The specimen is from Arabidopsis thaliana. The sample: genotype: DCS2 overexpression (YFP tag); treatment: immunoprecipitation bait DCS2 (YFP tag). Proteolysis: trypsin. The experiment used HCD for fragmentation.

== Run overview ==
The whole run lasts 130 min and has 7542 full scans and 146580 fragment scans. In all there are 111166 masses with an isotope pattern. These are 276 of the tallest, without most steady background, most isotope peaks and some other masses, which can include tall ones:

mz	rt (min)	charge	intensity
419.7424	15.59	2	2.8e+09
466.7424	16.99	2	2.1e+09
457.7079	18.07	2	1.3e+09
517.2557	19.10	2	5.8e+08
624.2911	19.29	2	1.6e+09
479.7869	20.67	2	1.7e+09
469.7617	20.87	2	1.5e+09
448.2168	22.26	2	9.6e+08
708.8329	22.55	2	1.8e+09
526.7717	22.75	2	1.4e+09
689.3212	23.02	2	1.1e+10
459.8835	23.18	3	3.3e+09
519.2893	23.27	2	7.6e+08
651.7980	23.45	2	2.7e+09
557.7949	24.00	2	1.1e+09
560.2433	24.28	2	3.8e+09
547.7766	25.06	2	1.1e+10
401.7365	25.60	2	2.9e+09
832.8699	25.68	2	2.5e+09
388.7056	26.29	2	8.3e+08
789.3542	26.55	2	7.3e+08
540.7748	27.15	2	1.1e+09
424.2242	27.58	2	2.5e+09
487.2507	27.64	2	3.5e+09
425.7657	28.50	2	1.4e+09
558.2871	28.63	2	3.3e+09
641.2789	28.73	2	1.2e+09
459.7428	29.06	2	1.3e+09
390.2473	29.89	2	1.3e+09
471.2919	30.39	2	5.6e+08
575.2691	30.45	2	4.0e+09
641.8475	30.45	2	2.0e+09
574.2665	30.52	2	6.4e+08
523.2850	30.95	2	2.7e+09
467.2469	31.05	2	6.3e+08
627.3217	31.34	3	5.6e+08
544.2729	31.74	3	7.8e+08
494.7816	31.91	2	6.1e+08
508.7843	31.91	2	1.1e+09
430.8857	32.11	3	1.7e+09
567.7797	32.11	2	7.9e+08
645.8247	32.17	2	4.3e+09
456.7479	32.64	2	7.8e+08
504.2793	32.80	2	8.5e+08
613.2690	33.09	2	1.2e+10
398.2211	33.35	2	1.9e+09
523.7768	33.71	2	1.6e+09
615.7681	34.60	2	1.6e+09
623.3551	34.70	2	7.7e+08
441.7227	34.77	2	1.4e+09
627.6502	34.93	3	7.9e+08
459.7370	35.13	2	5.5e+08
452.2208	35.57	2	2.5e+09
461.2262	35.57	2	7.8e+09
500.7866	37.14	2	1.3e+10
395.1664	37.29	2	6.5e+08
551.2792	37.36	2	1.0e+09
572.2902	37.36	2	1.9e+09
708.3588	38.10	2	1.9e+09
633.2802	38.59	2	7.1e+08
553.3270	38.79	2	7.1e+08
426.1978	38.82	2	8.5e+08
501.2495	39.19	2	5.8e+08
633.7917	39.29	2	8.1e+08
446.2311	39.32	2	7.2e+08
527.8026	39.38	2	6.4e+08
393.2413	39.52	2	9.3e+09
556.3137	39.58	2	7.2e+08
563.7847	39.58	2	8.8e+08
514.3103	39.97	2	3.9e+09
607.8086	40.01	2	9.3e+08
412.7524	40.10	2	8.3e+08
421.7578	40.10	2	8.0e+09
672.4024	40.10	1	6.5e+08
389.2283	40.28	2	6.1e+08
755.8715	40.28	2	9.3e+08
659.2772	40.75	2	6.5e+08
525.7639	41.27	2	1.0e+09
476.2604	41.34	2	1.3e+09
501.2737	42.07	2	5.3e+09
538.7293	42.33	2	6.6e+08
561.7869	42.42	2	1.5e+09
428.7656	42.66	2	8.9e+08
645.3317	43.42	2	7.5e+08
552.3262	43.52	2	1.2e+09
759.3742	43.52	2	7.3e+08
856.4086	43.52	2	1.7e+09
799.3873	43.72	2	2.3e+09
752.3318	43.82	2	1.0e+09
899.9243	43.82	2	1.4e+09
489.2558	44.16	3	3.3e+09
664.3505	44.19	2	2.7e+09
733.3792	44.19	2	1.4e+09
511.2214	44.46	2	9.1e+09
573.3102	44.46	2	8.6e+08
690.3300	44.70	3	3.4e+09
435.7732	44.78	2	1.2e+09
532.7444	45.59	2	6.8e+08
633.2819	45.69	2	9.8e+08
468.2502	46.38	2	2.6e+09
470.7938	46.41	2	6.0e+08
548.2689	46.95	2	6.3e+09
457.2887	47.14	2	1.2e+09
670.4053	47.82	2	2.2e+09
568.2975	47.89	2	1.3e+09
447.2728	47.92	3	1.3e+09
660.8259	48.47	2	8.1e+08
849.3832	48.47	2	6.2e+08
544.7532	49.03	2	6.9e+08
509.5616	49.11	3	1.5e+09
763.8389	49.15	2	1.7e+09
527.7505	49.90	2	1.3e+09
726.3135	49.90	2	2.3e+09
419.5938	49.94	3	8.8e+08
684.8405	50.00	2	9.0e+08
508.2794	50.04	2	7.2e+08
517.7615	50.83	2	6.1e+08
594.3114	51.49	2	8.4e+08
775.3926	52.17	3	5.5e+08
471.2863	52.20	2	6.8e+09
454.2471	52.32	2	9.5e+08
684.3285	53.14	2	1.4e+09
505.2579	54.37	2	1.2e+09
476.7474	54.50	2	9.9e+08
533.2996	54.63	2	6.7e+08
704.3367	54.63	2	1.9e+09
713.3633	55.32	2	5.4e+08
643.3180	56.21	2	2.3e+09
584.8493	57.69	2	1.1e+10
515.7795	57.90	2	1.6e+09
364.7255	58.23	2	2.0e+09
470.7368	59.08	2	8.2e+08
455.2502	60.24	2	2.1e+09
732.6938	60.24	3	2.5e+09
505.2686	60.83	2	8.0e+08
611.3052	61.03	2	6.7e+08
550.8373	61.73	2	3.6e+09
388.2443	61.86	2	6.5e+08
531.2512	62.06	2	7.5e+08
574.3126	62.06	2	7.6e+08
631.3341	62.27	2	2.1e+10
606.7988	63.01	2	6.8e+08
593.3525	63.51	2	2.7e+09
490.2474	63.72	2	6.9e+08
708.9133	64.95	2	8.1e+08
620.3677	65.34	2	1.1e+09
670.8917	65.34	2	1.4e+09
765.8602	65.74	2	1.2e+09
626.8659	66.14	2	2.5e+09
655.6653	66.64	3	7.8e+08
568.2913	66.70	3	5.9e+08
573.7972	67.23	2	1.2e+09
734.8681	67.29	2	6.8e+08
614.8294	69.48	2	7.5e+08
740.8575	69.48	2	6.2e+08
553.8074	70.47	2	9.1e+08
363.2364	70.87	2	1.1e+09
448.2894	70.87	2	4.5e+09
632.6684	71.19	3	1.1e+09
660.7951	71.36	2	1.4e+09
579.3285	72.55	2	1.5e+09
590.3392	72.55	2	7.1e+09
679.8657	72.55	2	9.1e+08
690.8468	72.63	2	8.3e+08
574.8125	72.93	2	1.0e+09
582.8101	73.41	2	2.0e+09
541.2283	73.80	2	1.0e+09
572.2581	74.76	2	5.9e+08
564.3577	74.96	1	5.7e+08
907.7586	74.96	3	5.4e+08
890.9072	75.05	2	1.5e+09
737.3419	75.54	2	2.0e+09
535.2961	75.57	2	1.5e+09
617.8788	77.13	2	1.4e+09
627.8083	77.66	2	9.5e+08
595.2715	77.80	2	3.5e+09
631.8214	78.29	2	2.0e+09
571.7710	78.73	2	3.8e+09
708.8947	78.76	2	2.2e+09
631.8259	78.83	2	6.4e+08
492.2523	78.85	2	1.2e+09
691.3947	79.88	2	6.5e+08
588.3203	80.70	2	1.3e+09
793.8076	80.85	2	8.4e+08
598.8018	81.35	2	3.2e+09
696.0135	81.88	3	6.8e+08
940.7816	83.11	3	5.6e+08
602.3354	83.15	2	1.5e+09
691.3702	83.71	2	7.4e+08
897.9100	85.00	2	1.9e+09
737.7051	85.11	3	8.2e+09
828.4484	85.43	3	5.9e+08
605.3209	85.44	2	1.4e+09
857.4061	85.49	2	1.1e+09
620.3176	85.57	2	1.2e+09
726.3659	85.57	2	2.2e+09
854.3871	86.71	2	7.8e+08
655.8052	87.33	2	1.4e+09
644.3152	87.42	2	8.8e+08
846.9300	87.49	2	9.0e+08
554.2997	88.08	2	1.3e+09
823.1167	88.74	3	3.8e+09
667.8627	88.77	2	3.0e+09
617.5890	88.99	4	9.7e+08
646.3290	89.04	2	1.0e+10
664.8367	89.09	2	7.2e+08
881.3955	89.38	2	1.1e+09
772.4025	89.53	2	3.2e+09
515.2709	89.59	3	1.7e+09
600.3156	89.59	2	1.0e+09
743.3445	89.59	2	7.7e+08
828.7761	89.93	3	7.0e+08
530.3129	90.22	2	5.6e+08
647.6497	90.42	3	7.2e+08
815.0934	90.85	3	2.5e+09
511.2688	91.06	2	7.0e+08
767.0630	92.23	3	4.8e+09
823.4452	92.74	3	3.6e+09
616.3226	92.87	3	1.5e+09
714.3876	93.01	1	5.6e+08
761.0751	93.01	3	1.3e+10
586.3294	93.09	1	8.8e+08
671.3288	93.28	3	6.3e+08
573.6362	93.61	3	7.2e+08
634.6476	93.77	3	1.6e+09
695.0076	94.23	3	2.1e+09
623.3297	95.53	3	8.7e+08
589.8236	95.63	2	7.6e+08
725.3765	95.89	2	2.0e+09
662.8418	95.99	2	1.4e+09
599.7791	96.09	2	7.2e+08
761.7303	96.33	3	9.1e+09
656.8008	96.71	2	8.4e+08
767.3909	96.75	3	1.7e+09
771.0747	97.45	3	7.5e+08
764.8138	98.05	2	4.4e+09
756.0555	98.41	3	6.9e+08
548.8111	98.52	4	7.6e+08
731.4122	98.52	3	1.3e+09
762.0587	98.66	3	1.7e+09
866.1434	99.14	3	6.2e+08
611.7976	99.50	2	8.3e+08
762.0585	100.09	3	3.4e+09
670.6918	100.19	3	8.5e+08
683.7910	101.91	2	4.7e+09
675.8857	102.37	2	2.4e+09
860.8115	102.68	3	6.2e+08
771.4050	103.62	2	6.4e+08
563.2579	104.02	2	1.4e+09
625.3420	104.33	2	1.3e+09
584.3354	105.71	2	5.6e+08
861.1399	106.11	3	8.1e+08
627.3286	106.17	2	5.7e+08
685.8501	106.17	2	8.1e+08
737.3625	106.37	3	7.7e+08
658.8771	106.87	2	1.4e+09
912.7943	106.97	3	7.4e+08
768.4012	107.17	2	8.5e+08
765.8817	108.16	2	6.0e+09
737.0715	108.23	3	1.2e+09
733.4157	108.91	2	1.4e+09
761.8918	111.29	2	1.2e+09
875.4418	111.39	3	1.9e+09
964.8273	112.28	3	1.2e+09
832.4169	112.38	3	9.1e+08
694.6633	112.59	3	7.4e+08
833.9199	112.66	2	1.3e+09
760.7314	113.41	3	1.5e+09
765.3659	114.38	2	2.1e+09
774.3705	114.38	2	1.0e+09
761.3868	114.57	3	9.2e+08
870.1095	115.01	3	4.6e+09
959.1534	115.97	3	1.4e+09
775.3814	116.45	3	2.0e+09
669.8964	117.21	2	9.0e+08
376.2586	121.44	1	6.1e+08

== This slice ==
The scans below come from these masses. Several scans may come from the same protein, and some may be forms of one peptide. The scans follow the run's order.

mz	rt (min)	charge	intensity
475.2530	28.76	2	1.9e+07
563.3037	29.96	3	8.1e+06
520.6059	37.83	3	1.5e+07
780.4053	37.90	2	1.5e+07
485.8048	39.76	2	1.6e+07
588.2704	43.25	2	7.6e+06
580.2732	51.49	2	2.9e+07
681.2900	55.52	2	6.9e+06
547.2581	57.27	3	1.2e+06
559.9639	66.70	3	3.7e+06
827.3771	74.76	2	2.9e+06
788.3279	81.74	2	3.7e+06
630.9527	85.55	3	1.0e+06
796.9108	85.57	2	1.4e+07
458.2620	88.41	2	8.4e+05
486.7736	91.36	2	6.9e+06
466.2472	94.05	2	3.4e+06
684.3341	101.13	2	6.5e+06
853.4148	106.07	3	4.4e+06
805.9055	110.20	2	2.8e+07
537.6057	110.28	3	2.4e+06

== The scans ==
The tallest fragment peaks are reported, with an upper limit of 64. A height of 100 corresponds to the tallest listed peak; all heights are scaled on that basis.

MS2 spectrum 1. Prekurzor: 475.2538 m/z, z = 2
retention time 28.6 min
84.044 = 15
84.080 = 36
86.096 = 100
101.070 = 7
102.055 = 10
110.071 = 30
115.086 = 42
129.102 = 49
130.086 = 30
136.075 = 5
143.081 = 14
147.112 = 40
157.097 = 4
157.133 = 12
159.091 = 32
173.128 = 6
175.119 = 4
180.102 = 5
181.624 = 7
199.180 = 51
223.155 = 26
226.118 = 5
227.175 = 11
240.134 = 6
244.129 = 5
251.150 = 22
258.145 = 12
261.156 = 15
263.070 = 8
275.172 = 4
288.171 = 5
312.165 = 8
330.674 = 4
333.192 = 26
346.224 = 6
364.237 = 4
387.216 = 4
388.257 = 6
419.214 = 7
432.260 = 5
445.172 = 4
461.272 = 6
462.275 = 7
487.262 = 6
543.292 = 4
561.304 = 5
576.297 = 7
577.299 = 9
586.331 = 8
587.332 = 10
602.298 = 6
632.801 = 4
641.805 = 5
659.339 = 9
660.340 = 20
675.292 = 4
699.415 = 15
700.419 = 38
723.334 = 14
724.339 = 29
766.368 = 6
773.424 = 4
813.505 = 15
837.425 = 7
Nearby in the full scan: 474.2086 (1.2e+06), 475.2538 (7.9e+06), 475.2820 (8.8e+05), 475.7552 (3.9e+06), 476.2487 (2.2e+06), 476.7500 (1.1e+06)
Labelled peaks: 147.112 y1 +K, 261.156 y2 +N, 461.272 y4 +SI, 576.297 y5 +D, 723.334 y6 +M(+15.99), 227.175 b2 +LI, 129.102 y1-H2O, 130.086 y1-NH3, 244.129 y2-NH3, 659.339 y6-CH4SO, 199.180 a2, 84.080 immonium K-NH3, 86.096 immonium L/I
Possible sequences:
#1 LIM(+15.99)DSINK (0.98)

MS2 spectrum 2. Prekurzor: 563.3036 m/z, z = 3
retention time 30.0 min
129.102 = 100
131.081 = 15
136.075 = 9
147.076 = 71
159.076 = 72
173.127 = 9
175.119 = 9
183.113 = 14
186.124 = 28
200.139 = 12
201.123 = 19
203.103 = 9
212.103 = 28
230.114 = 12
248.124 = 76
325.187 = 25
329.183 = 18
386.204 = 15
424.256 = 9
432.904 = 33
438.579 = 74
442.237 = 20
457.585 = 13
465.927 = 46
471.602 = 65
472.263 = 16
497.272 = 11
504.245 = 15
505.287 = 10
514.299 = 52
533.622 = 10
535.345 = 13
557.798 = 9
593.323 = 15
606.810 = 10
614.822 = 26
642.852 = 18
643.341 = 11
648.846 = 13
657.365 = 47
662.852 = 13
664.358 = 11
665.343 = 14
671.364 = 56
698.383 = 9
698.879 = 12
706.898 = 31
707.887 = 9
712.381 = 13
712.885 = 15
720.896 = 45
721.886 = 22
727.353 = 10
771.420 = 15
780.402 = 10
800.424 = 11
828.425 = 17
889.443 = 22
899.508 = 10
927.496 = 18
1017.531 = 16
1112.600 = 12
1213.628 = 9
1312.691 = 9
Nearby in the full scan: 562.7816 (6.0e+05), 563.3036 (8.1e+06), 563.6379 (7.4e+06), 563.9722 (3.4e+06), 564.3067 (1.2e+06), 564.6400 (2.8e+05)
Labelled peaks: 147.076 y2 +GA, 248.124 y3 +T, 671.364 y7, 780.402 y15++, 200.139 b2 +KA, 329.183 b3 +E, 386.204 b4 +G, 514.299 b5 +K, 889.443 b8 +PYD, 1017.531 b9 +K, 557.798 b10++ +P, 614.822 b11++ +N, 720.896 b13++ +IV, 771.420 b14++ +T, 230.114 y3-H2O, 642.852 y12-H2O++, 643.341 y12-NH3++, 183.113 b2-NH3, 497.272 b5-NH3, 662.852 b12-NH3++, 712.381 b13-NH3++, 325.187 PNI internal, 424.256 PNIV internal, 504.245 KPYD internal, 136.075 immonium Y, 712.885 b13-NH3++ 13C
Possible sequences:
#1 KAEGKPYDKPNIVTGA (0.99)

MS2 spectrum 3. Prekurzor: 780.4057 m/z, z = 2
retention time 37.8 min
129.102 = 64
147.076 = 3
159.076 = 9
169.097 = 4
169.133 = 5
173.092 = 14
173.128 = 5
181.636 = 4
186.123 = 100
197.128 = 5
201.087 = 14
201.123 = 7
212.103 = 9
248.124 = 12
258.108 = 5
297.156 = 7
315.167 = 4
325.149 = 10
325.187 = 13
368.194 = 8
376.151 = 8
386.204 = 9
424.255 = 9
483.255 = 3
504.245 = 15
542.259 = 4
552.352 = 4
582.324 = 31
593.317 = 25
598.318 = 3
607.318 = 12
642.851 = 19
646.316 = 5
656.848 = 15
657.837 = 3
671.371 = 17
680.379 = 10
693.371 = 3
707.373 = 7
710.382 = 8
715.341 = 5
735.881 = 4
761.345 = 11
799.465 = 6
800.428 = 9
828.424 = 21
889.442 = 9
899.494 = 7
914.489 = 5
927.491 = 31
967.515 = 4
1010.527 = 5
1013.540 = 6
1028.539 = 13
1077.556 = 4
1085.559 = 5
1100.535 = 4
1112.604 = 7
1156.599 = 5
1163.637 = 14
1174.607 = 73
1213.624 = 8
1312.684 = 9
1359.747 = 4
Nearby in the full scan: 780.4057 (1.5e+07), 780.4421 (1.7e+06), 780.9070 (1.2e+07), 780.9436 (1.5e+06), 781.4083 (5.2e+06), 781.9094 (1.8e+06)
Relative to scan 2, this peptide measures about 128.09 Da lighter. Shared peaks include scan 2's y2, y3 and y7. Moved by the same mass: that scan's b3 to 201.087 (b2 here), b4 to 258.108 (b3 here), b5 to 386.204 (b4 here), b8 to 761.345 (b7 here), b9 to 889.442 (b8 here).
Labelled peaks: 147.076 y2 +GA, 248.124 y3 +T, 671.371 y7, 799.465 y8 +K, 914.489 y9 +D, 1077.556 y10 +Y, 1174.607 y11 +P, 201.087 b2 +AE, 258.108 b3 +G, 386.204 b4 +K, 483.255 b5 +P, 646.316 b6 +Y, 761.345 b7 +D, 889.442 b8 +K, 1100.535 b10 +PN, 1213.624 b11 +I, 607.318 b11++, 1312.684 b12 +V, 656.848 b12++, 707.373 b13++ +T, 735.881 b14++ +G, 1156.599 y11-H2O, 642.851 y12-H2O++, 368.194 b4-H2O, 542.259 b10-NH3++, 173.092 a2, 297.156 EGK-H2O internal, 315.167 EGK internal, 325.187 PNI internal, 376.151 PYD internal, 424.255 PNIV internal, 504.245 KPYD internal, 582.324 PNIVTG internal, 715.341 PYDKPN internal
Possible sequences:
#1 AEGKPYDKPNIVTGA (0.99)

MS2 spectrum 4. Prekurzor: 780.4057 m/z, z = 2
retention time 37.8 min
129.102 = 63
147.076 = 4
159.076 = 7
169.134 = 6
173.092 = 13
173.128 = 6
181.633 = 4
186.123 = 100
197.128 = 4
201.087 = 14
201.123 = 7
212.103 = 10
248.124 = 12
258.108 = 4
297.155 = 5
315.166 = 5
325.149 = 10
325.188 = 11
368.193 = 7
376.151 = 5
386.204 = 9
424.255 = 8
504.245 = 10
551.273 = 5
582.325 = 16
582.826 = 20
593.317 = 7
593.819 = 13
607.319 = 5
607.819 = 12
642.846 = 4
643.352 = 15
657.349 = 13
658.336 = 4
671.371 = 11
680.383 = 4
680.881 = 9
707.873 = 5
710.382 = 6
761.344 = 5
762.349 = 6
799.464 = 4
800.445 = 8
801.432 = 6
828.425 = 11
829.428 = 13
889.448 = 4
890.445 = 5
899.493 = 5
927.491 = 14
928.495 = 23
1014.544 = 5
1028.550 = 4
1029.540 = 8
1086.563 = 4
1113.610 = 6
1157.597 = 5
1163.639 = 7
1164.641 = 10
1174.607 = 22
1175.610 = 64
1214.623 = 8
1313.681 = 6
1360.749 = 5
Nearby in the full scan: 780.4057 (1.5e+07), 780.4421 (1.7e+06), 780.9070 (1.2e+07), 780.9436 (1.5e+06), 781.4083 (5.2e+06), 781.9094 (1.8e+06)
Same precursor as scan 3 and at about the same time. Shared peaks include scan 3's b7, b8, b11++, y2, y3, y7, y8 and y11.
Labelled peaks: 147.076 y2 +GA, 248.124 y3 +T, 671.371 y7, 799.464 y8 +K, 1174.607 y11 +PYD, 201.087 b2 +AE, 258.108 b3 +G, 386.204 b4 +K, 761.344 b7 +PYD, 889.448 b8 +K, 607.319 b11++ +PNI, 1157.597 y11-NH3, 642.846 y12-H2O++, 643.352 y12-NH3++, 368.193 b4-H2O, 173.092 a2
Possible sequences:
#1 AEGKPYDKPNIVTGA (0.99)

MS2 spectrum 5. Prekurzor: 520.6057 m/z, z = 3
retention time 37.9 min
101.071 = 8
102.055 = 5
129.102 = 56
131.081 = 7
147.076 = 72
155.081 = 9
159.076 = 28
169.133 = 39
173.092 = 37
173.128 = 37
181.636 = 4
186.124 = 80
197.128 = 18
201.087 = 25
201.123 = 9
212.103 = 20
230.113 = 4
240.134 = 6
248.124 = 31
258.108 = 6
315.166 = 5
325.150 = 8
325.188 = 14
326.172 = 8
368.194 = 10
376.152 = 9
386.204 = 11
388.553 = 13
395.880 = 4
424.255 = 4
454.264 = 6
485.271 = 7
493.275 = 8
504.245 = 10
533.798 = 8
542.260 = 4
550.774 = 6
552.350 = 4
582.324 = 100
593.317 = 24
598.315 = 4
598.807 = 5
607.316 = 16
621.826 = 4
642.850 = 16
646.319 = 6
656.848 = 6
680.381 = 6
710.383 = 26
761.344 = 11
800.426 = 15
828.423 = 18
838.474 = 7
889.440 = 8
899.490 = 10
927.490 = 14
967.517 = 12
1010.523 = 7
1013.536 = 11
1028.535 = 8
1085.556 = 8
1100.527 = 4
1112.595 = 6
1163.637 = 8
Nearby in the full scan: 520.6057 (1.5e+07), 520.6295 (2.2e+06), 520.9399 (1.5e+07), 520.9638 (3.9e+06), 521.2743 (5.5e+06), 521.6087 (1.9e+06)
The same neutral mass as scan 3, in a different charge state and at about the same time. The peaks in common include scan 3's b6, b7, b8, b10, b11++, b12++, y2 and y3.
Labelled peaks: 147.076 y2 +GA, 248.124 y3 +T, 201.087 b2 +AE, 258.108 b3 +G, 386.204 b4 +K, 646.319 b6 +PY, 761.344 b7 +D, 889.440 b8 +K, 1100.527 b10 +PN, 550.774 b10++, 607.316 b11++ +I, 656.848 b12++ +V, 642.850 y12-H2O++, 368.194 b4-H2O, 542.260 b10-NH3++, 598.315 b11-H2O++, 173.092 a2, 230.113 a3, 315.166 EGK internal, 325.188 PNI internal, 376.152 PYD internal, 424.255 PNIV internal, 504.245 KPYD internal, 582.324 PNIVTG internal, 102.055 immonium E
Possible sequences:
#1 AEGKPYDKPNIVTGA (0.99)

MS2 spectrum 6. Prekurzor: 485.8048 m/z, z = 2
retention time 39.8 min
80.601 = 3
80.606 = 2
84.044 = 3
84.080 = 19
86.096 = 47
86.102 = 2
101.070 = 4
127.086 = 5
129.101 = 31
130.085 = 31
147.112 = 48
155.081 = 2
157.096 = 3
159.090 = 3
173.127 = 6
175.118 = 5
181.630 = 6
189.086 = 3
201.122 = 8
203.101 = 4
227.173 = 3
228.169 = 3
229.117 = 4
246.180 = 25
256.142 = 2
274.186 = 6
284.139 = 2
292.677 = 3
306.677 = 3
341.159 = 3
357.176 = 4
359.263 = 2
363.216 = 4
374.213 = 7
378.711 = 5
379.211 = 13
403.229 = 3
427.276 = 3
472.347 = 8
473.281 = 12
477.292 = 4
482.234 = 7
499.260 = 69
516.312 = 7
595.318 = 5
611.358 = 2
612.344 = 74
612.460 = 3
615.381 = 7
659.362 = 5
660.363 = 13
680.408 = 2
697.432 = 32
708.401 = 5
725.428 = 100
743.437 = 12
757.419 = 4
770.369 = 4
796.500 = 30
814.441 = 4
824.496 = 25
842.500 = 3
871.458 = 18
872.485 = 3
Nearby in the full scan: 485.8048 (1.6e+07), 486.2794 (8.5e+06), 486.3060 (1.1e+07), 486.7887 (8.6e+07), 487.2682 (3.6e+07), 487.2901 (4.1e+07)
Labelled peaks: 147.112 y1 +K, 246.180 y2 +V, 359.263 y3 +L, 472.347 y4 +L, 499.260 b4, 612.344 b5 +L, 306.677 b5++, 725.428 b6 +L, 363.216 b6++, 824.496 b7 +V, 129.101 y1-H2O, 130.085 y1-NH3, 228.169 y2-H2O, 482.234 b4-NH3, 595.318 b5-NH3, 708.401 b6-NH3, 697.432 a6, 796.500 a7, 477.292 prec-NH3++, 201.122 DL-CO internal, 227.173 LL internal, 229.117 DL internal, 84.080 immonium K-NH3, 86.096 immonium L/I
Possible sequences:
#1 RLNDLLVK (0.85)

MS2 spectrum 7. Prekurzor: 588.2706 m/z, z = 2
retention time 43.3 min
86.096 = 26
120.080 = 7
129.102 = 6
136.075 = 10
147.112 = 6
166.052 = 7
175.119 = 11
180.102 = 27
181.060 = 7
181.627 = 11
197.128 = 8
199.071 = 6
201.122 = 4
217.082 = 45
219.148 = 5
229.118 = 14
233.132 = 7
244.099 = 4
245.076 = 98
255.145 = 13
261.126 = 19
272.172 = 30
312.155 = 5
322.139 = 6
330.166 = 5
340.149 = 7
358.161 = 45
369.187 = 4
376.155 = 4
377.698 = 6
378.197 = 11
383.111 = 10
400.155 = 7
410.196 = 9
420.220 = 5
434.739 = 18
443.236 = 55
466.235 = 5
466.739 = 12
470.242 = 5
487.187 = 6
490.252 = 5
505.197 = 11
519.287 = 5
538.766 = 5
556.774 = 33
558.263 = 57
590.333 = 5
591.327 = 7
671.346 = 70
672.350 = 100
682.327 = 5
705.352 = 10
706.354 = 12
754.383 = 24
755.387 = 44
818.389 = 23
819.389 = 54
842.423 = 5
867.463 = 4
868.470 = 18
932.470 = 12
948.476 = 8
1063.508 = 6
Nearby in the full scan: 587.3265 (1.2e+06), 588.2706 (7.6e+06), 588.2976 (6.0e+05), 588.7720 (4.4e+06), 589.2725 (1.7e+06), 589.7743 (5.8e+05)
Labelled peaks: 175.119 y1 +R, 272.172 y2 +P, 443.236 y4 +GN, 558.263 y5 +D, 671.346 y6 +L, 818.389 y7 +M(+15.99), 466.235 y8++ +L, 245.076 b2 +DE, 358.161 b3 +L, 505.197 b4 +M(+15.99), 255.145 y2-NH3, 369.187 y3-NH3, 754.383 y7-CH4SO, 867.463 y8-CH4SO, 340.149 b3-H2O, 487.187 b4-H2O, 217.082 a2, 330.166 a3, 201.122 LD-CO internal, 229.118 LD internal, 233.132 LM(+15.99)-CO internal, 261.126 LM(+15.99) internal, 376.155 M(+15.99)LD internal, 86.096 immonium L/I
Possible sequences:
#1 DELM(+15.99)LDGNPR (0.99)

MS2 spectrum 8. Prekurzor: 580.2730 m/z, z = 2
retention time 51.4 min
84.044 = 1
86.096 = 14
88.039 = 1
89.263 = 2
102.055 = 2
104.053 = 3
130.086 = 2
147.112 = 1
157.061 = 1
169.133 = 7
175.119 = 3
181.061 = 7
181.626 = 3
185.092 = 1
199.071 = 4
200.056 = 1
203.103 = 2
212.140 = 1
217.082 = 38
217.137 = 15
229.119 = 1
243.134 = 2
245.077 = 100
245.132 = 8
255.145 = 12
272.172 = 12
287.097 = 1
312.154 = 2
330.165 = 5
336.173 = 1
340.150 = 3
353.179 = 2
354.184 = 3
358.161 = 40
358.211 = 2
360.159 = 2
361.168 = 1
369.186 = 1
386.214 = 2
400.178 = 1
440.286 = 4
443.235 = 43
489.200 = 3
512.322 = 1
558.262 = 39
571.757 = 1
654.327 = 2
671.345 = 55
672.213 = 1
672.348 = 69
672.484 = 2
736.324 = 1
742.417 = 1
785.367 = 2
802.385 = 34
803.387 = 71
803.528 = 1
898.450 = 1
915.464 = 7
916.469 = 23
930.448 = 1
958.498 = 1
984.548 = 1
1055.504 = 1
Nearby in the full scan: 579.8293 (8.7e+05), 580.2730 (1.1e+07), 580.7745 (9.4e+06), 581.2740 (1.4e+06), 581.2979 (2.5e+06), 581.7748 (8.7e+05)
Against scan 7, the neutral mass is about 16.00 Da lighter. Shared peaks include scan 7's b2, b3, y1, y2, y4, y5 and y6. Moved by the same mass: scan 7's b4 to 489.200, y7 to 802.385.
Labelled peaks: 175.119 y1 +R, 272.172 y2 +P, 386.214 y3 +N, 443.235 y4 +G, 558.262 y5 +D, 671.345 y6 +L, 336.173 y6++, 802.385 y7 +M, 915.464 y8 +L, 245.077 b2 +DE, 358.161 b3 +L, 489.200 b4 +M, 255.145 y2-NH3, 369.186 y3-NH3, 654.327 y6-NH3, 785.367 y7-NH3, 898.450 y8-NH3, 340.150 b3-H2O, 88.039 a1, 217.082 a2, 330.165 a3, 571.757 prec-NH3++, 217.137 LM-CO internal, 229.119 LD internal, 243.134 EL internal, 245.132 LM internal, 287.097 DGN internal, 360.159 MLD internal, 84.044 immonium E-H2O, 86.096 immonium L/I, 102.055 immonium E, 104.053 immonium M
Possible sequences:
#1 DELMLDGNPR (0.99)

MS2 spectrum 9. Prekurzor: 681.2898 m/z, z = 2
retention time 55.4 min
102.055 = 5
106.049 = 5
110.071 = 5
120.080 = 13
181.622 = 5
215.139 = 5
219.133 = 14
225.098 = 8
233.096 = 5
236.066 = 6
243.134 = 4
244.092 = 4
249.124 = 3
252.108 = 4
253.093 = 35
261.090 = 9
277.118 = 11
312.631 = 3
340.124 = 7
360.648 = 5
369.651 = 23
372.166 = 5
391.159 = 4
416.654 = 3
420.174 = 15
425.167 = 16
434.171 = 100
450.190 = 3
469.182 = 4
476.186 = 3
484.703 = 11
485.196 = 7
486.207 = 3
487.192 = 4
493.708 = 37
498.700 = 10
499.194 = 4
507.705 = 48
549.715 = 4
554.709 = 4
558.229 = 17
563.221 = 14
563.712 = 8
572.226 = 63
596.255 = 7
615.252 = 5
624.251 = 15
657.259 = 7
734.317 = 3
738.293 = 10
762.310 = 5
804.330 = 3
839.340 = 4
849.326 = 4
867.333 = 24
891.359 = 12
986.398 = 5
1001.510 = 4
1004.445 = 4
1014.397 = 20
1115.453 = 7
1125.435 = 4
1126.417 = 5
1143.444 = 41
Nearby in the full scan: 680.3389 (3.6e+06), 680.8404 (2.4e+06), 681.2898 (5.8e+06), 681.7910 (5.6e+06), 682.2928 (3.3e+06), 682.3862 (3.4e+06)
Labelled peaks: 106.049 y1 +S, 219.133 y2 +I, 253.093 b2 +DH, 340.124 b3 +S, 487.192 b4 +F, 624.251 b5 +H, 312.631 b5++, 738.293 b6 +N, 369.651 b6++, 867.333 b7 +E, 434.171 b7++, 1014.397 b8 +F, 507.705 b8++, 1143.444 b9 +E, 572.226 b9++, 1004.445 y8-H2O, 469.182 b4-H2O, 360.648 b6-H2O++, 849.326 b7-H2O, 425.167 b7-H2O++, 498.700 b8-H2O++, 499.194 b8-NH3++, 1125.435 b9-H2O, 1126.417 b9-NH3, 563.221 b9-H2O++, 563.712 b9-NH3++, 225.098 a2, 596.255 a5, 839.340 a7, 1115.453 a9, 215.139 EI-CO internal, 243.134 EI internal, 244.092 NE internal, 249.124 EF-CO internal, 252.108 HN internal, 277.118 EF internal, 372.166 HSF internal, 391.159 NEF internal, 486.207 SFHN internal, 102.055 immonium E, 110.071 immonium H, 120.080 immonium F
Possible sequences:
#1 DHSFHNEFEIS (0.99)

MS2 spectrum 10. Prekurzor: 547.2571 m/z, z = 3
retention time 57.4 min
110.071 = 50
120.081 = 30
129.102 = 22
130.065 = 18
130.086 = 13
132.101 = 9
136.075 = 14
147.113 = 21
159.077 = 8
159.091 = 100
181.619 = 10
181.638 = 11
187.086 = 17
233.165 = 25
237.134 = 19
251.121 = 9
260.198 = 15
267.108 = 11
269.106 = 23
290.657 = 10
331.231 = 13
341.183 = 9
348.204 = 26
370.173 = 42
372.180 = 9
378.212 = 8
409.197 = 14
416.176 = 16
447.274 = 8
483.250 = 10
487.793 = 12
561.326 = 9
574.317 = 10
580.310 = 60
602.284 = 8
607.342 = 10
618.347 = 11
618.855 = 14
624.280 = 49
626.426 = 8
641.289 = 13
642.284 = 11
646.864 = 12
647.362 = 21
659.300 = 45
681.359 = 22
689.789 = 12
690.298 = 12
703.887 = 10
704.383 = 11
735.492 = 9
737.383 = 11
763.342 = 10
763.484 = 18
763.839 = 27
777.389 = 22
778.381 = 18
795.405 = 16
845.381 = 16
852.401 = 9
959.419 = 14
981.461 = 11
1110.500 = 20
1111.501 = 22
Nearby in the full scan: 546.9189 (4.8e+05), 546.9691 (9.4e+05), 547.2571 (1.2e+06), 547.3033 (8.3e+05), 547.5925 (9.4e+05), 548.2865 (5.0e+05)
Labelled peaks: 370.173 y3 +HVD, 483.250 y4 +I, 580.310 y5 +P, 290.657 y5++, 681.359 y6 +T, 341.183 y6++, 795.405 y7 +N, 981.461 y8 +W, 372.180 b3 +KNE, 251.121 b4++ +E, 602.284 b5 +T, 659.300 b6 +G, 845.381 b7 +W, 959.419 b8 +N, 777.389 y7-H2O, 778.381 y7-NH3, 641.289 b6-H2O, 642.284 b6-NH3, 159.077 TG internal, 237.134 HV internal, 348.204 PIH internal, 447.274 PIHV internal, 110.071 immonium H, 159.091 immonium W
Possible sequences:
#1 KNEETGWNTPIHVD (0.90)

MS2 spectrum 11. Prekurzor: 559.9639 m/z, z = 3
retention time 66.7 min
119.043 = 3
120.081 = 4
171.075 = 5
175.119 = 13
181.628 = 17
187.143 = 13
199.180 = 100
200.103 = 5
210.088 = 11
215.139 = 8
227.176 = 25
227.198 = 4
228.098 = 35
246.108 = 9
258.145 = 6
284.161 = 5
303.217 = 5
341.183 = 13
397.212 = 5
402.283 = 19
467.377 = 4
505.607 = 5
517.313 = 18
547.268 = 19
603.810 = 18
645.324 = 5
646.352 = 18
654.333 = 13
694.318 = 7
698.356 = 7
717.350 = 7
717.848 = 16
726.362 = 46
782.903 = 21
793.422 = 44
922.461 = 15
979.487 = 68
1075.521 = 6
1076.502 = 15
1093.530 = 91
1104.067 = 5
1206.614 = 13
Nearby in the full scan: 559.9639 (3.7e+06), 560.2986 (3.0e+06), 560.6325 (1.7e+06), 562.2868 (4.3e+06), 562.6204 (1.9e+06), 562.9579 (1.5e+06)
Labelled peaks: 175.119 y1 +R, 303.217 y2 +K, 402.283 y3 +V, 517.313 y4 +D, 646.352 y5 +E, 793.422 y6 +F, 397.212 y6++, 922.461 y7 +E, 979.487 y8 +G, 1093.530 y9 +N, 547.268 y9++, 1206.614 y10 +L, 603.810 y10++, 654.333 y11++ +T, 726.362 y13++ +GS, 782.903 y14++ +L, 227.176 b2 +IL, 1075.521 y9-H2O, 1076.502 y9-NH3, 645.324 y11-H2O++, 717.350 y13-H2O++, 717.848 y13-NH3++, 199.180 a2, 187.143 TL-CO internal, 215.139 TL internal, 228.098 GST-H2O internal, 246.108 GST internal, 258.145 LGS internal, 120.081 immonium F
Possible sequences:
#1 ILGSTLNGEFEDVKR (0.99)

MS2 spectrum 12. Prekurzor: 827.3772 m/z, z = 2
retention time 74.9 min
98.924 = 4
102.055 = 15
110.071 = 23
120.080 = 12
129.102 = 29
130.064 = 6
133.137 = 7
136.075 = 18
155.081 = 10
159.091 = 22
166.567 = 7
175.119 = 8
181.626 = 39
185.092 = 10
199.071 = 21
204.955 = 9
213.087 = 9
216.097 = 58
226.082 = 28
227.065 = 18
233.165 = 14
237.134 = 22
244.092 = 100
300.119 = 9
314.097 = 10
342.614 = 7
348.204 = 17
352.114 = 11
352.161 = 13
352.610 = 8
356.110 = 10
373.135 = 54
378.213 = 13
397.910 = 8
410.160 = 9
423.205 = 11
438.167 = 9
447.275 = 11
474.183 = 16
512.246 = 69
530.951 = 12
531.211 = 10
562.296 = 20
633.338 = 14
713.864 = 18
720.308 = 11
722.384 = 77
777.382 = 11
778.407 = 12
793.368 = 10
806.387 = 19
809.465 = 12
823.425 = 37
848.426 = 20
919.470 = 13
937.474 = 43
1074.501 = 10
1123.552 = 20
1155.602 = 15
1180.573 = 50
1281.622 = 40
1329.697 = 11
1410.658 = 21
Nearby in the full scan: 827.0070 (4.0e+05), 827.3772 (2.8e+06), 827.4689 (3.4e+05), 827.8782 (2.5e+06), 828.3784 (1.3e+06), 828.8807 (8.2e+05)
Labelled peaks: 512.246 y5, 722.384 y7 +PI, 823.425 y8 +T, 937.474 y9 +N, 1123.552 y10 +W, 1180.573 y11 +G, 1281.622 y12 +T, 1410.658 y13 +E, 244.092 b2 +NE, 373.135 b3 +E, 474.183 b4 +T, 919.470 y9-H2O, 226.082 b2-H2O, 227.065 b2-NH3, 356.110 b3-NH3, 216.097 a2, 237.134 HV internal, 348.204 PIH internal, 352.161 HVD internal, 562.296 PIHVD internal, 633.338 PIHVDA internal, 102.055 immonium E, 110.071 immonium H, 159.091 immonium W
Possible sequences:
#1 NEETGWNTPIHVDAA (0.99)

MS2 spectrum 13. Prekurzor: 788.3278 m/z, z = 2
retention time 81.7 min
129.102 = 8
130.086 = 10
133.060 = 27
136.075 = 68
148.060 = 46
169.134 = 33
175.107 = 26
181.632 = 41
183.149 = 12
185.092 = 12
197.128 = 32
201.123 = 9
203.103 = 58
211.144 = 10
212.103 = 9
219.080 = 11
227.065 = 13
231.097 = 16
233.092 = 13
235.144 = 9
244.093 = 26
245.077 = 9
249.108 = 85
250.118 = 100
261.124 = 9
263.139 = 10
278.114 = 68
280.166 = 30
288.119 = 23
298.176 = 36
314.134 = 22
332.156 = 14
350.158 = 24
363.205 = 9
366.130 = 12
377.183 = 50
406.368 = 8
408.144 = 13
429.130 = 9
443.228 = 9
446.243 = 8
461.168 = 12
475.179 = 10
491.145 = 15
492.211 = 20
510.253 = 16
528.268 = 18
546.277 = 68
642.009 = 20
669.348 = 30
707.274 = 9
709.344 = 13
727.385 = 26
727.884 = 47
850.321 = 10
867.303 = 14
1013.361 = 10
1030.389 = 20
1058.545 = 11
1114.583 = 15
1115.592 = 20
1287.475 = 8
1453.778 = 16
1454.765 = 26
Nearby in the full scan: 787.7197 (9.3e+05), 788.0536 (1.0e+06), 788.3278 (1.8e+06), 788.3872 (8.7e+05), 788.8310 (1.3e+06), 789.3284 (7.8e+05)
Labelled peaks: 148.060 y1 +E, 249.108 y2 +T, 350.158 y3 +T, 546.277 y5 +PV, 709.344 y6 +Y, 278.114 b2 +NY, 377.183 b3 +V, 492.211 b4 +D, 1030.389 b8, 231.097 y2-H2O, 528.268 y5-H2O, 475.179 b4-NH3, 1013.361 b8-NH3, 250.118 a2, 169.134 PV-CO internal, 175.107 TT-CO internal, 185.092 TT-H2O internal, 197.128 PV internal, 201.123 VT internal, 203.103 TT internal, 227.065 DE-H2O internal, 235.144 YV-CO internal, 245.077 DE internal, 261.124 YP internal, 263.139 YV internal, 280.166 PVT-H2O internal, 298.176 PVT internal, 408.144 DEY internal, 461.168 VDMD internal, 491.145 DMDE internal, 136.075 immonium Y
Possible sequences:
#1 NYVDMDEYPVTTE (0.99)

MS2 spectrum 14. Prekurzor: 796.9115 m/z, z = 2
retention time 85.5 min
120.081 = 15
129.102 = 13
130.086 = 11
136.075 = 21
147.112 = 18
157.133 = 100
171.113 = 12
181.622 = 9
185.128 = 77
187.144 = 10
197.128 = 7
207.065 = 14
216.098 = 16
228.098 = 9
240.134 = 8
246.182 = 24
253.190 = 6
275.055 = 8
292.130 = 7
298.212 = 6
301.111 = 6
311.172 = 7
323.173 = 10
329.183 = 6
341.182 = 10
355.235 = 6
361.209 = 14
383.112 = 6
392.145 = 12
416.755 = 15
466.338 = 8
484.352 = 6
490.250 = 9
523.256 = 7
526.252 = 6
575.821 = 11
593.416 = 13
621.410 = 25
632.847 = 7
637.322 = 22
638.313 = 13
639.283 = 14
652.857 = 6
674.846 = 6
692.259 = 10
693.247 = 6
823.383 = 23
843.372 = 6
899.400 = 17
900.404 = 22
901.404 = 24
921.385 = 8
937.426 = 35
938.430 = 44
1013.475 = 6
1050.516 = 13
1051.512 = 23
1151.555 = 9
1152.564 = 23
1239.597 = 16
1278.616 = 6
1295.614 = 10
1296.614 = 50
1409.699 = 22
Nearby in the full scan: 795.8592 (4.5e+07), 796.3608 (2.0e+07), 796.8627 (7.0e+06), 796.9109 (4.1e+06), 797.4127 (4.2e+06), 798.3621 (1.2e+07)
Labelled peaks: 147.112 y1 +K, 246.182 y2 +V, 361.209 y3 +D, 490.250 y4 +E, 637.322 y5 +F, 823.383 y7 +GE, 937.426 y8 +N, 1050.516 y9 +L, 1151.555 y10 +T, 1295.614 y12 +GS, 185.128 b2 +AI, 298.212 b3 +L, 355.235 b4 +G, 129.102 y1-H2O, 130.086 y1-NH3, 157.133 a2, 311.172 TLN-H2O internal, 329.183 TLN internal, 392.145 FED internal, 120.081 immonium F
Possible sequences:
#1 AILGSTLNGEFEDVK (0.99)

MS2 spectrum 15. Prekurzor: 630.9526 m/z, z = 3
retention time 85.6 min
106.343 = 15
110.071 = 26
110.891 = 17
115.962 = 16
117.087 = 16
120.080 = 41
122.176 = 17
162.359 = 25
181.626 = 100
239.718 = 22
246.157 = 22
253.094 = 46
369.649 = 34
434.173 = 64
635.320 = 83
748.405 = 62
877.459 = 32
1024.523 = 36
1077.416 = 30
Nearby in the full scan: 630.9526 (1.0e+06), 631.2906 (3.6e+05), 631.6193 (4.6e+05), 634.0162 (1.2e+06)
Compared with scan 9, this peptide measures about 529.27 Da heavier. Recurring here: that scan's b2, b6++ and b7++. Moved by the same mass: scan 9's y1 to 635.320 (y5 here), y2 to 748.405 (y6 here).
Labelled peaks: 635.320 y5, 748.405 y6 +I, 1024.523 y8 +FE, 253.094 b2 +DH, 369.649 b6++, 434.173 b7++ +E, 110.071 immonium H, 120.080 immonium F
Possible sequences:
#1 DHSFHNEFEISEMLR (0.90)

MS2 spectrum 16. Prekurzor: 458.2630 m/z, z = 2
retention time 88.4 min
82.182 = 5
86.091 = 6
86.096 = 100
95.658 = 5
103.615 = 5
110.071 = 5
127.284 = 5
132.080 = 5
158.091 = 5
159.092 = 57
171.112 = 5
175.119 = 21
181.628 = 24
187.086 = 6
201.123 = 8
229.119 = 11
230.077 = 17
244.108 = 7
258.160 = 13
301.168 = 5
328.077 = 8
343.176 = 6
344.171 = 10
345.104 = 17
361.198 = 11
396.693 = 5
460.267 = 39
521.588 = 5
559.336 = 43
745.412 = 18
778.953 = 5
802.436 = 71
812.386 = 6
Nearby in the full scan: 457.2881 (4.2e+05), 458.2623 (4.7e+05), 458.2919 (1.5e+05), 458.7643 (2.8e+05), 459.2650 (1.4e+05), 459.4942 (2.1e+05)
Labelled peaks: 175.119 y1 +R, 361.198 y2 +W, 460.267 y3 +V, 559.336 y4 +V, 745.412 y5 +W, 802.436 y6 +G, 171.112 b2 +IG, 158.091 y1-NH3, 344.171 y2-NH3, 244.108 GW internal, 343.176 GWV internal, 86.096 immonium L/I, 159.092 immonium W
Possible sequences:
#1 IGWVVWR (0.99)

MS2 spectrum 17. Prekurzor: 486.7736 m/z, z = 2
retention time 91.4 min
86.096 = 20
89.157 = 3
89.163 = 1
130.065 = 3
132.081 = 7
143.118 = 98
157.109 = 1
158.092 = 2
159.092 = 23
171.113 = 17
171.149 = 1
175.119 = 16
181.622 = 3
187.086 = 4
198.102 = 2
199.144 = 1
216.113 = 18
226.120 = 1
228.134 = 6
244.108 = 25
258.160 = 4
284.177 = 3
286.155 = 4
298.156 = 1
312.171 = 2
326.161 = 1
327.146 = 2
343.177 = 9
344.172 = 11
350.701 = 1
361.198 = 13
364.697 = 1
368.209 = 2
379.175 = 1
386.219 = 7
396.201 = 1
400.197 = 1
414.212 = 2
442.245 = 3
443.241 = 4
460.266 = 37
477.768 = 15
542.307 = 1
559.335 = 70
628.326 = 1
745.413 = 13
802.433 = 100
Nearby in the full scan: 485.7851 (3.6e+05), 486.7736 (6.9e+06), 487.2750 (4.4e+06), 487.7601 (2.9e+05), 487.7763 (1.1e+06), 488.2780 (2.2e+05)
Compared with scan 16, the neutral mass is about 57.02 Da heavier. The peaks in common include that scan's y1, y2, y3, y4, y5 and y6. Moved by the same mass: that scan's b2 to 228.134 (b3 here).
Labelled peaks: 175.119 y1 +R, 361.198 y2 +W, 460.266 y3 +V, 559.335 y4 +V, 745.413 y5 +W, 802.433 y6 +G, 171.113 b2 +GI, 228.134 b3 +G, 414.212 b4 +W, 157.109 y1-H2O, 158.092 y1-NH3, 344.172 y2-NH3, 443.241 y3-NH3, 542.307 y4-NH3, 364.697 y5-NH3++, 396.201 b4-H2O, 143.118 a2, 386.219 a4, 477.768 prec-H2O++, 171.149 VV-CO internal, 199.144 VV internal, 216.113 GW-CO internal, 244.108 GW internal, 258.160 WV-CO internal, 286.155 WV internal, 343.177 GWV internal, 442.245 GWVV internal, 86.096 immonium L/I, 159.092 immonium W
Possible sequences:
#1 GIGWVVWR (0.99)

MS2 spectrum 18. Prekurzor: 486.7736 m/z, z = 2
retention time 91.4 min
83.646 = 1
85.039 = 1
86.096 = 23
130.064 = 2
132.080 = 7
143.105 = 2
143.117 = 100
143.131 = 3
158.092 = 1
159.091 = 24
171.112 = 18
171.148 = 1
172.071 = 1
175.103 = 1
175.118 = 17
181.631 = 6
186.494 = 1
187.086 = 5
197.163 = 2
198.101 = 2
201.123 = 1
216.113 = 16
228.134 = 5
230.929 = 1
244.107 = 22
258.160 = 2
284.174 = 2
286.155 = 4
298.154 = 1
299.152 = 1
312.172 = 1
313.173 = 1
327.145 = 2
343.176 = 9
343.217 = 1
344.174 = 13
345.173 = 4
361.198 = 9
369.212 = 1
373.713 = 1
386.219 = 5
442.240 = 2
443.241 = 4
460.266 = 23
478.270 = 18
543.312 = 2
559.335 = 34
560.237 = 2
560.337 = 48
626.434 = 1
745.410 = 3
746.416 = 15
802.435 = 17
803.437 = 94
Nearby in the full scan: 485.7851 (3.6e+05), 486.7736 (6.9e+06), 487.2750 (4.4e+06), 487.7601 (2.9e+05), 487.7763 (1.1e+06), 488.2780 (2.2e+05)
The same precursor as scan 17 and at about the same time. The peaks in common include scan 17's b2, b3, y1, y2, y3, y4, y5 and y6.
Labelled peaks: 175.118 y1 +R, 361.198 y2 +W, 460.266 y3 +V, 559.335 y4 +V, 745.410 y5 +W, 802.435 y6 +G, 171.112 b2 +GI, 228.134 b3 +G, 158.092 y1-NH3, 344.174 y2-NH3, 443.241 y3-NH3, 143.117 a2, 216.113 GW-CO internal, 244.107 GW internal, 258.160 WV-CO internal, 286.155 WV internal, 343.176 GWV internal, 86.096 immonium L/I, 159.091 immonium W
Possible sequences:
#1 GIGWVVWR (0.99)

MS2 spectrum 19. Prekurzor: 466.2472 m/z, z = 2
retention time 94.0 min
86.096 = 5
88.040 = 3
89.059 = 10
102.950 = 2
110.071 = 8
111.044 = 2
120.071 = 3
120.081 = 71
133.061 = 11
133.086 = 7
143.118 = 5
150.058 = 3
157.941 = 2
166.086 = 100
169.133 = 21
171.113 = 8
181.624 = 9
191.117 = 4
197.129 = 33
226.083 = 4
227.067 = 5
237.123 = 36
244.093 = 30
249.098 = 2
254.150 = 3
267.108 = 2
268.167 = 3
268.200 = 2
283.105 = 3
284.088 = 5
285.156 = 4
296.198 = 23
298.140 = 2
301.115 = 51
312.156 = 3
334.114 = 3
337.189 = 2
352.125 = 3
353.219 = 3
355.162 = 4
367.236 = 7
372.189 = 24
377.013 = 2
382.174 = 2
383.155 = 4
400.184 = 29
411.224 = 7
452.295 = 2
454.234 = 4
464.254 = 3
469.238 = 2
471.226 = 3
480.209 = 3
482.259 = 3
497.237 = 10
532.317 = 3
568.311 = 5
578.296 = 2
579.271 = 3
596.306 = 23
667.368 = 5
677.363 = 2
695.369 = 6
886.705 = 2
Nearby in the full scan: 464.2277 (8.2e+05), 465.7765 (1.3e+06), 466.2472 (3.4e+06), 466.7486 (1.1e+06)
Labelled peaks: 166.086 y1 +F, 237.123 y2 +A, 532.317 y5 +PVV, 244.093 b2 +DQ, 301.115 b3 +G, 400.184 b4 +V, 497.237 b5 +P, 596.306 b6 +V, 695.369 b7 +V, 226.083 b2-H2O, 227.067 b2-NH3, 283.105 b3-H2O, 284.088 b3-NH3, 382.174 b4-H2O, 383.155 b4-NH3, 480.209 b5-NH3, 578.296 b6-H2O, 677.363 b7-H2O, 88.040 a1, 372.189 a4, 469.238 a5, 568.311 a6, 143.118 VA-CO internal, 169.133 VP-CO internal, 171.113 VA internal, 197.129 VP internal, 254.150 GVP internal, 285.156 QGV internal, 296.198 VPV internal, 353.219 GVPV internal, 367.236 PVVA internal, 120.081 immonium F
Possible sequences:
#1 DQGVPVVAF (0.99)

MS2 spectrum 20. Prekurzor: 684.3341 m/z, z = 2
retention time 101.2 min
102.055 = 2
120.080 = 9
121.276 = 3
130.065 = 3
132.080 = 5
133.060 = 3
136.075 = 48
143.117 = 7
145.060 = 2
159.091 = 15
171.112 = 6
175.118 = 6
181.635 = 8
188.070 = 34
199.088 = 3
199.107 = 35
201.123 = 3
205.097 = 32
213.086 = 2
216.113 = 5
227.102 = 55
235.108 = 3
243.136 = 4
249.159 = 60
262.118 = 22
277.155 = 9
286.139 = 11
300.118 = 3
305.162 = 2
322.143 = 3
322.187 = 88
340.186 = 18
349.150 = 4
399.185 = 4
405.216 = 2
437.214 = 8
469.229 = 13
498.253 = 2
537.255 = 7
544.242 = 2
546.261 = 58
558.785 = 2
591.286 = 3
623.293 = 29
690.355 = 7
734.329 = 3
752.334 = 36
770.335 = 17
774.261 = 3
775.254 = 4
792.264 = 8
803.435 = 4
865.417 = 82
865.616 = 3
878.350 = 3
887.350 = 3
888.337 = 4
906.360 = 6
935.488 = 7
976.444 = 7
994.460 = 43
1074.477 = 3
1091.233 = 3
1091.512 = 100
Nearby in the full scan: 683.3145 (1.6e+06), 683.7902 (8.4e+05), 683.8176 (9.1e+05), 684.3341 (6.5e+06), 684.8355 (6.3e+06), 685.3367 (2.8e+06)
Labelled peaks: 175.118 y1 +R, 322.187 y2 +F, 437.214 y3 +D, 623.293 y4 +W, 752.334 y5 +E, 865.417 y6 +L, 994.460 y7 +E, 1091.512 y8 +P, 546.261 y8++, 277.155 b2 +IY, 305.162 y2-NH3, 734.329 y5-H2O, 976.444 y7-H2O, 1074.477 y8-NH3, 537.255 y8-H2O++, 249.159 a2, 199.107 PE-CO internal, 227.102 PE internal, 340.186 PEL internal, 469.229 PELE internal, 544.242 LEWD internal, 770.335 PELEWD internal, 102.055 immonium E, 120.080 immonium F, 136.075 immonium Y, 159.091 immonium W
Possible sequences:
#1 IYPELEWDFR (0.75)
#2 LYPELEWDFR (0.20)
Leucine and isoleucine cannot be told apart here.

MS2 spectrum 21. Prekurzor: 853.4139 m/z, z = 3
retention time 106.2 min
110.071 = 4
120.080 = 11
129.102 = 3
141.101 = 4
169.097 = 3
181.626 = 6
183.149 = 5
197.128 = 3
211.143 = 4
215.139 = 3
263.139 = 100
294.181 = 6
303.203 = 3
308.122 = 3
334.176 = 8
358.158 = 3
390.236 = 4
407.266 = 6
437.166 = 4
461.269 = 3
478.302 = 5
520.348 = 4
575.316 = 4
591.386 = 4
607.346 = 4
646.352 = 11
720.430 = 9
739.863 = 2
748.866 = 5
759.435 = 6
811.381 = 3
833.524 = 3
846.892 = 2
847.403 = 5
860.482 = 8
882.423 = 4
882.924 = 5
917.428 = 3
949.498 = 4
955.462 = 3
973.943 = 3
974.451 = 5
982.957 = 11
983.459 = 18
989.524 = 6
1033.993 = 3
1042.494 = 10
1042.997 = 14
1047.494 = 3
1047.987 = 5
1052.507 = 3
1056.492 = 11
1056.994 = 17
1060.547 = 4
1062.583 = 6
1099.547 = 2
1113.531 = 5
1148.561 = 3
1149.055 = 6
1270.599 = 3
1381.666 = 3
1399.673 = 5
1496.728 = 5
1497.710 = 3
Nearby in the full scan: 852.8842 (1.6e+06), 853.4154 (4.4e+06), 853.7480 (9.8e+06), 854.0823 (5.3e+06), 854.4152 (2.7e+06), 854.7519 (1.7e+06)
Labelled peaks: 263.139 y2 +PF, 334.176 y3 +A, 1052.507 y11, 1270.599 b11, 811.381 b14++ +HVD, 846.892 b15++ +A, 882.423 b16++ +A, 982.957 b19++ +SGG, 1056.492 b20++ +F, 1148.561 b22++ +IA, 917.428 b17-NH3++, 973.943 b19-H2O++, 974.451 b19-NH3++, 1047.494 b20-H2O++, 1047.987 b20-NH3++, 847.403 prec-H2O+++, 141.101 AP-CO internal, 169.097 AP internal, 183.149 PI-CO internal, 211.143 PI internal, 110.071 immonium H, 120.080 immonium F, 882.924 b16++ 13C, 983.459 b19++ 13C, 1056.994 b20++ 13C, 1149.055 b22++ 13C
Possible sequences:
#1 KNEETGWNTPIHVDAASGGFIAPF (0.90)

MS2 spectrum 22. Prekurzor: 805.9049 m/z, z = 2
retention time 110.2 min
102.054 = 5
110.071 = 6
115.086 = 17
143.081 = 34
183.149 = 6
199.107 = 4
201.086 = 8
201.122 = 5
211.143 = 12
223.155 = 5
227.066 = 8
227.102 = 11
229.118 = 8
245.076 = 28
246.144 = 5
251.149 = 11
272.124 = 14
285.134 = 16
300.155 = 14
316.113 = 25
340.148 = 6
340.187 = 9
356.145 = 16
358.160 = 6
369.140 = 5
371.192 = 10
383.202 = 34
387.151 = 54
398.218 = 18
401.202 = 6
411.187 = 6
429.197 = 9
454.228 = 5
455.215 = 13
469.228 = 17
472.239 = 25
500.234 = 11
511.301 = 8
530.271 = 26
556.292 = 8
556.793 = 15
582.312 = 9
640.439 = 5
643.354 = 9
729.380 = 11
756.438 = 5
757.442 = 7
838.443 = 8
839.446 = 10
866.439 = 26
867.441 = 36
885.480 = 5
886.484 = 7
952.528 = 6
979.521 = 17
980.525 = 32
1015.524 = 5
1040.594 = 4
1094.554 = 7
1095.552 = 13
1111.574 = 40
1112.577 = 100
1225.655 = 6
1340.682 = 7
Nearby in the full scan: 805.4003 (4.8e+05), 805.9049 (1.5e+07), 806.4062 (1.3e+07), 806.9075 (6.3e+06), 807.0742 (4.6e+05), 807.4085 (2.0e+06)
Labelled peaks: 246.144 y2 +IN, 383.202 y3 +H, 530.271 y4 +F, 643.354 y5 +I, 756.438 y6 +L, 885.480 y7 +E, 1111.574 y9 +PE, 556.292 y9++, 143.081 b2 +AA, 272.124 b3 +E, 387.151 b4 +D, 500.234 b5 +L, 229.118 y2-NH3, 1094.554 y9-NH3, 369.140 b4-H2O, 115.086 a2, 472.239 a5, 316.113 AED internal, 340.148 EDL-H2O internal, 340.187 LPE internal, 356.145 PEE internal, 358.160 EDL internal, 398.218 IFH internal, 429.197 AEDL internal, 455.215 EDLP internal, 469.228 LPEE internal, 511.301 LIFH internal, 582.312 PEELI internal, 729.380 PEELIF internal, 102.054 immonium E, 110.071 immonium H
Possible sequences:
#1 AAEDLPEELIFHIN (0.99)

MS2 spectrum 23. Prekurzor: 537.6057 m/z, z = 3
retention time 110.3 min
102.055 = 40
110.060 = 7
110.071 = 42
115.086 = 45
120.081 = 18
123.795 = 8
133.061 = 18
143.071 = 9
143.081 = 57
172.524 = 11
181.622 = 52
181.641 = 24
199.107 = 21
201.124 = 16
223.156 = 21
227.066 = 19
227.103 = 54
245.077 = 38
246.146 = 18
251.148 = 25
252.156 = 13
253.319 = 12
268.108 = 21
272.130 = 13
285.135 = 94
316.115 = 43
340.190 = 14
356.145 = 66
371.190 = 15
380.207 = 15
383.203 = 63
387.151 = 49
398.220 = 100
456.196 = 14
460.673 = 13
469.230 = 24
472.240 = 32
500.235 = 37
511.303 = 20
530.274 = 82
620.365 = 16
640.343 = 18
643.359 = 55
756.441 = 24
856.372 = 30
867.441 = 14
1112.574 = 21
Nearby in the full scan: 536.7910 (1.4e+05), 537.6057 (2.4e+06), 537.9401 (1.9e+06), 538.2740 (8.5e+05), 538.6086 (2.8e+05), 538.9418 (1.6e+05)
The same neutral mass as scan 22, at another charge and at about the same time. The peaks in common include scan 22's b2, b4, b5, y2, y3, y4, y5 and y6.
Labelled peaks: 133.061 y1 +N, 246.146 y2 +I, 383.203 y3 +H, 530.274 y4 +F, 643.359 y5 +I, 756.441 y6 +L, 143.081 b2 +AA, 387.151 b4 +ED, 500.235 b5 +L, 115.086 a2, 472.240 a5, 316.115 AED internal, 356.145 PEE internal, 398.220 IFH internal, 469.230 LPEE internal, 511.303 LIFH internal, 102.055 immonium E, 110.071 immonium H, 120.081 immonium F
Possible sequences:
#1 AAEDLPEELIFHIN (0.99)

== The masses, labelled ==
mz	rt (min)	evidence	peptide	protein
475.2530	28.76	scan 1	LIM(+15.99)DSINK	GAD2
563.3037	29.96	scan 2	KAEGKPYDKPNIVTGA	GAD2
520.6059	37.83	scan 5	AEGKPYDKPNIVTGA	GAD2
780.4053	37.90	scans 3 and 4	AEGKPYDKPNIVTGA	GAD2
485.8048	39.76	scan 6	RLNDLLVK	GAD2
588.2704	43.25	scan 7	DELM(+15.99)LDGNPR	GAD2 (or a close relative)
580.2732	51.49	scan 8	DELMLDGNPR	GAD2 (or a close relative)
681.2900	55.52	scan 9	DHSFHNEFEIS	GAD2
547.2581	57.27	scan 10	KNEETGWNTPIHVD	GAD2
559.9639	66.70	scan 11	ILGSTLNGEFEDVKR	GAD2
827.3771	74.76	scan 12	NEETGWNTPIHVDAA	GAD2
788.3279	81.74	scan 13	NYVDMDEYPVTTE	GAD2 (or a close relative)
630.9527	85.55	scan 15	DHSFHNEFEISEMLR	GAD2
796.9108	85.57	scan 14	AILGSTLNGEFEDVK	GAD2 (or a close relative)
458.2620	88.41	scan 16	IGWVVWR	GAD2 (or a close relative)
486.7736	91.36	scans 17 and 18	GIGWVVWR	GAD2 (or a close relative)
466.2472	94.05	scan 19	DQGVPVVAF	GAD2
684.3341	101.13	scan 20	IYPELEWDFR (I or L uncertain)	GAD2 (or a close relative)
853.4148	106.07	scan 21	KNEETGWNTPIHVDAASGGFIAPF	GAD2
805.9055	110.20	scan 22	AAEDLPEELIFHIN	GAD2
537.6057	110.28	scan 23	AAEDLPEELIFHIN	GAD2

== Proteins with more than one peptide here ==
- Scans 1, 2, 3, 4, 5, 6, 7, 8, 9, 10, 11, 12, 13, 14, 15, 16, 17, 18, 19, 20, 21, 22 and 23: 18 peptides of Glutamate decarboxylase 2 (GAD2, Q42472). These scans cover residues 47-56, 74-94, 145-160, 207-263, 283-304, 369-377 and 381-395 of its 494 residues. 6 of the peptides could also come from a close relative.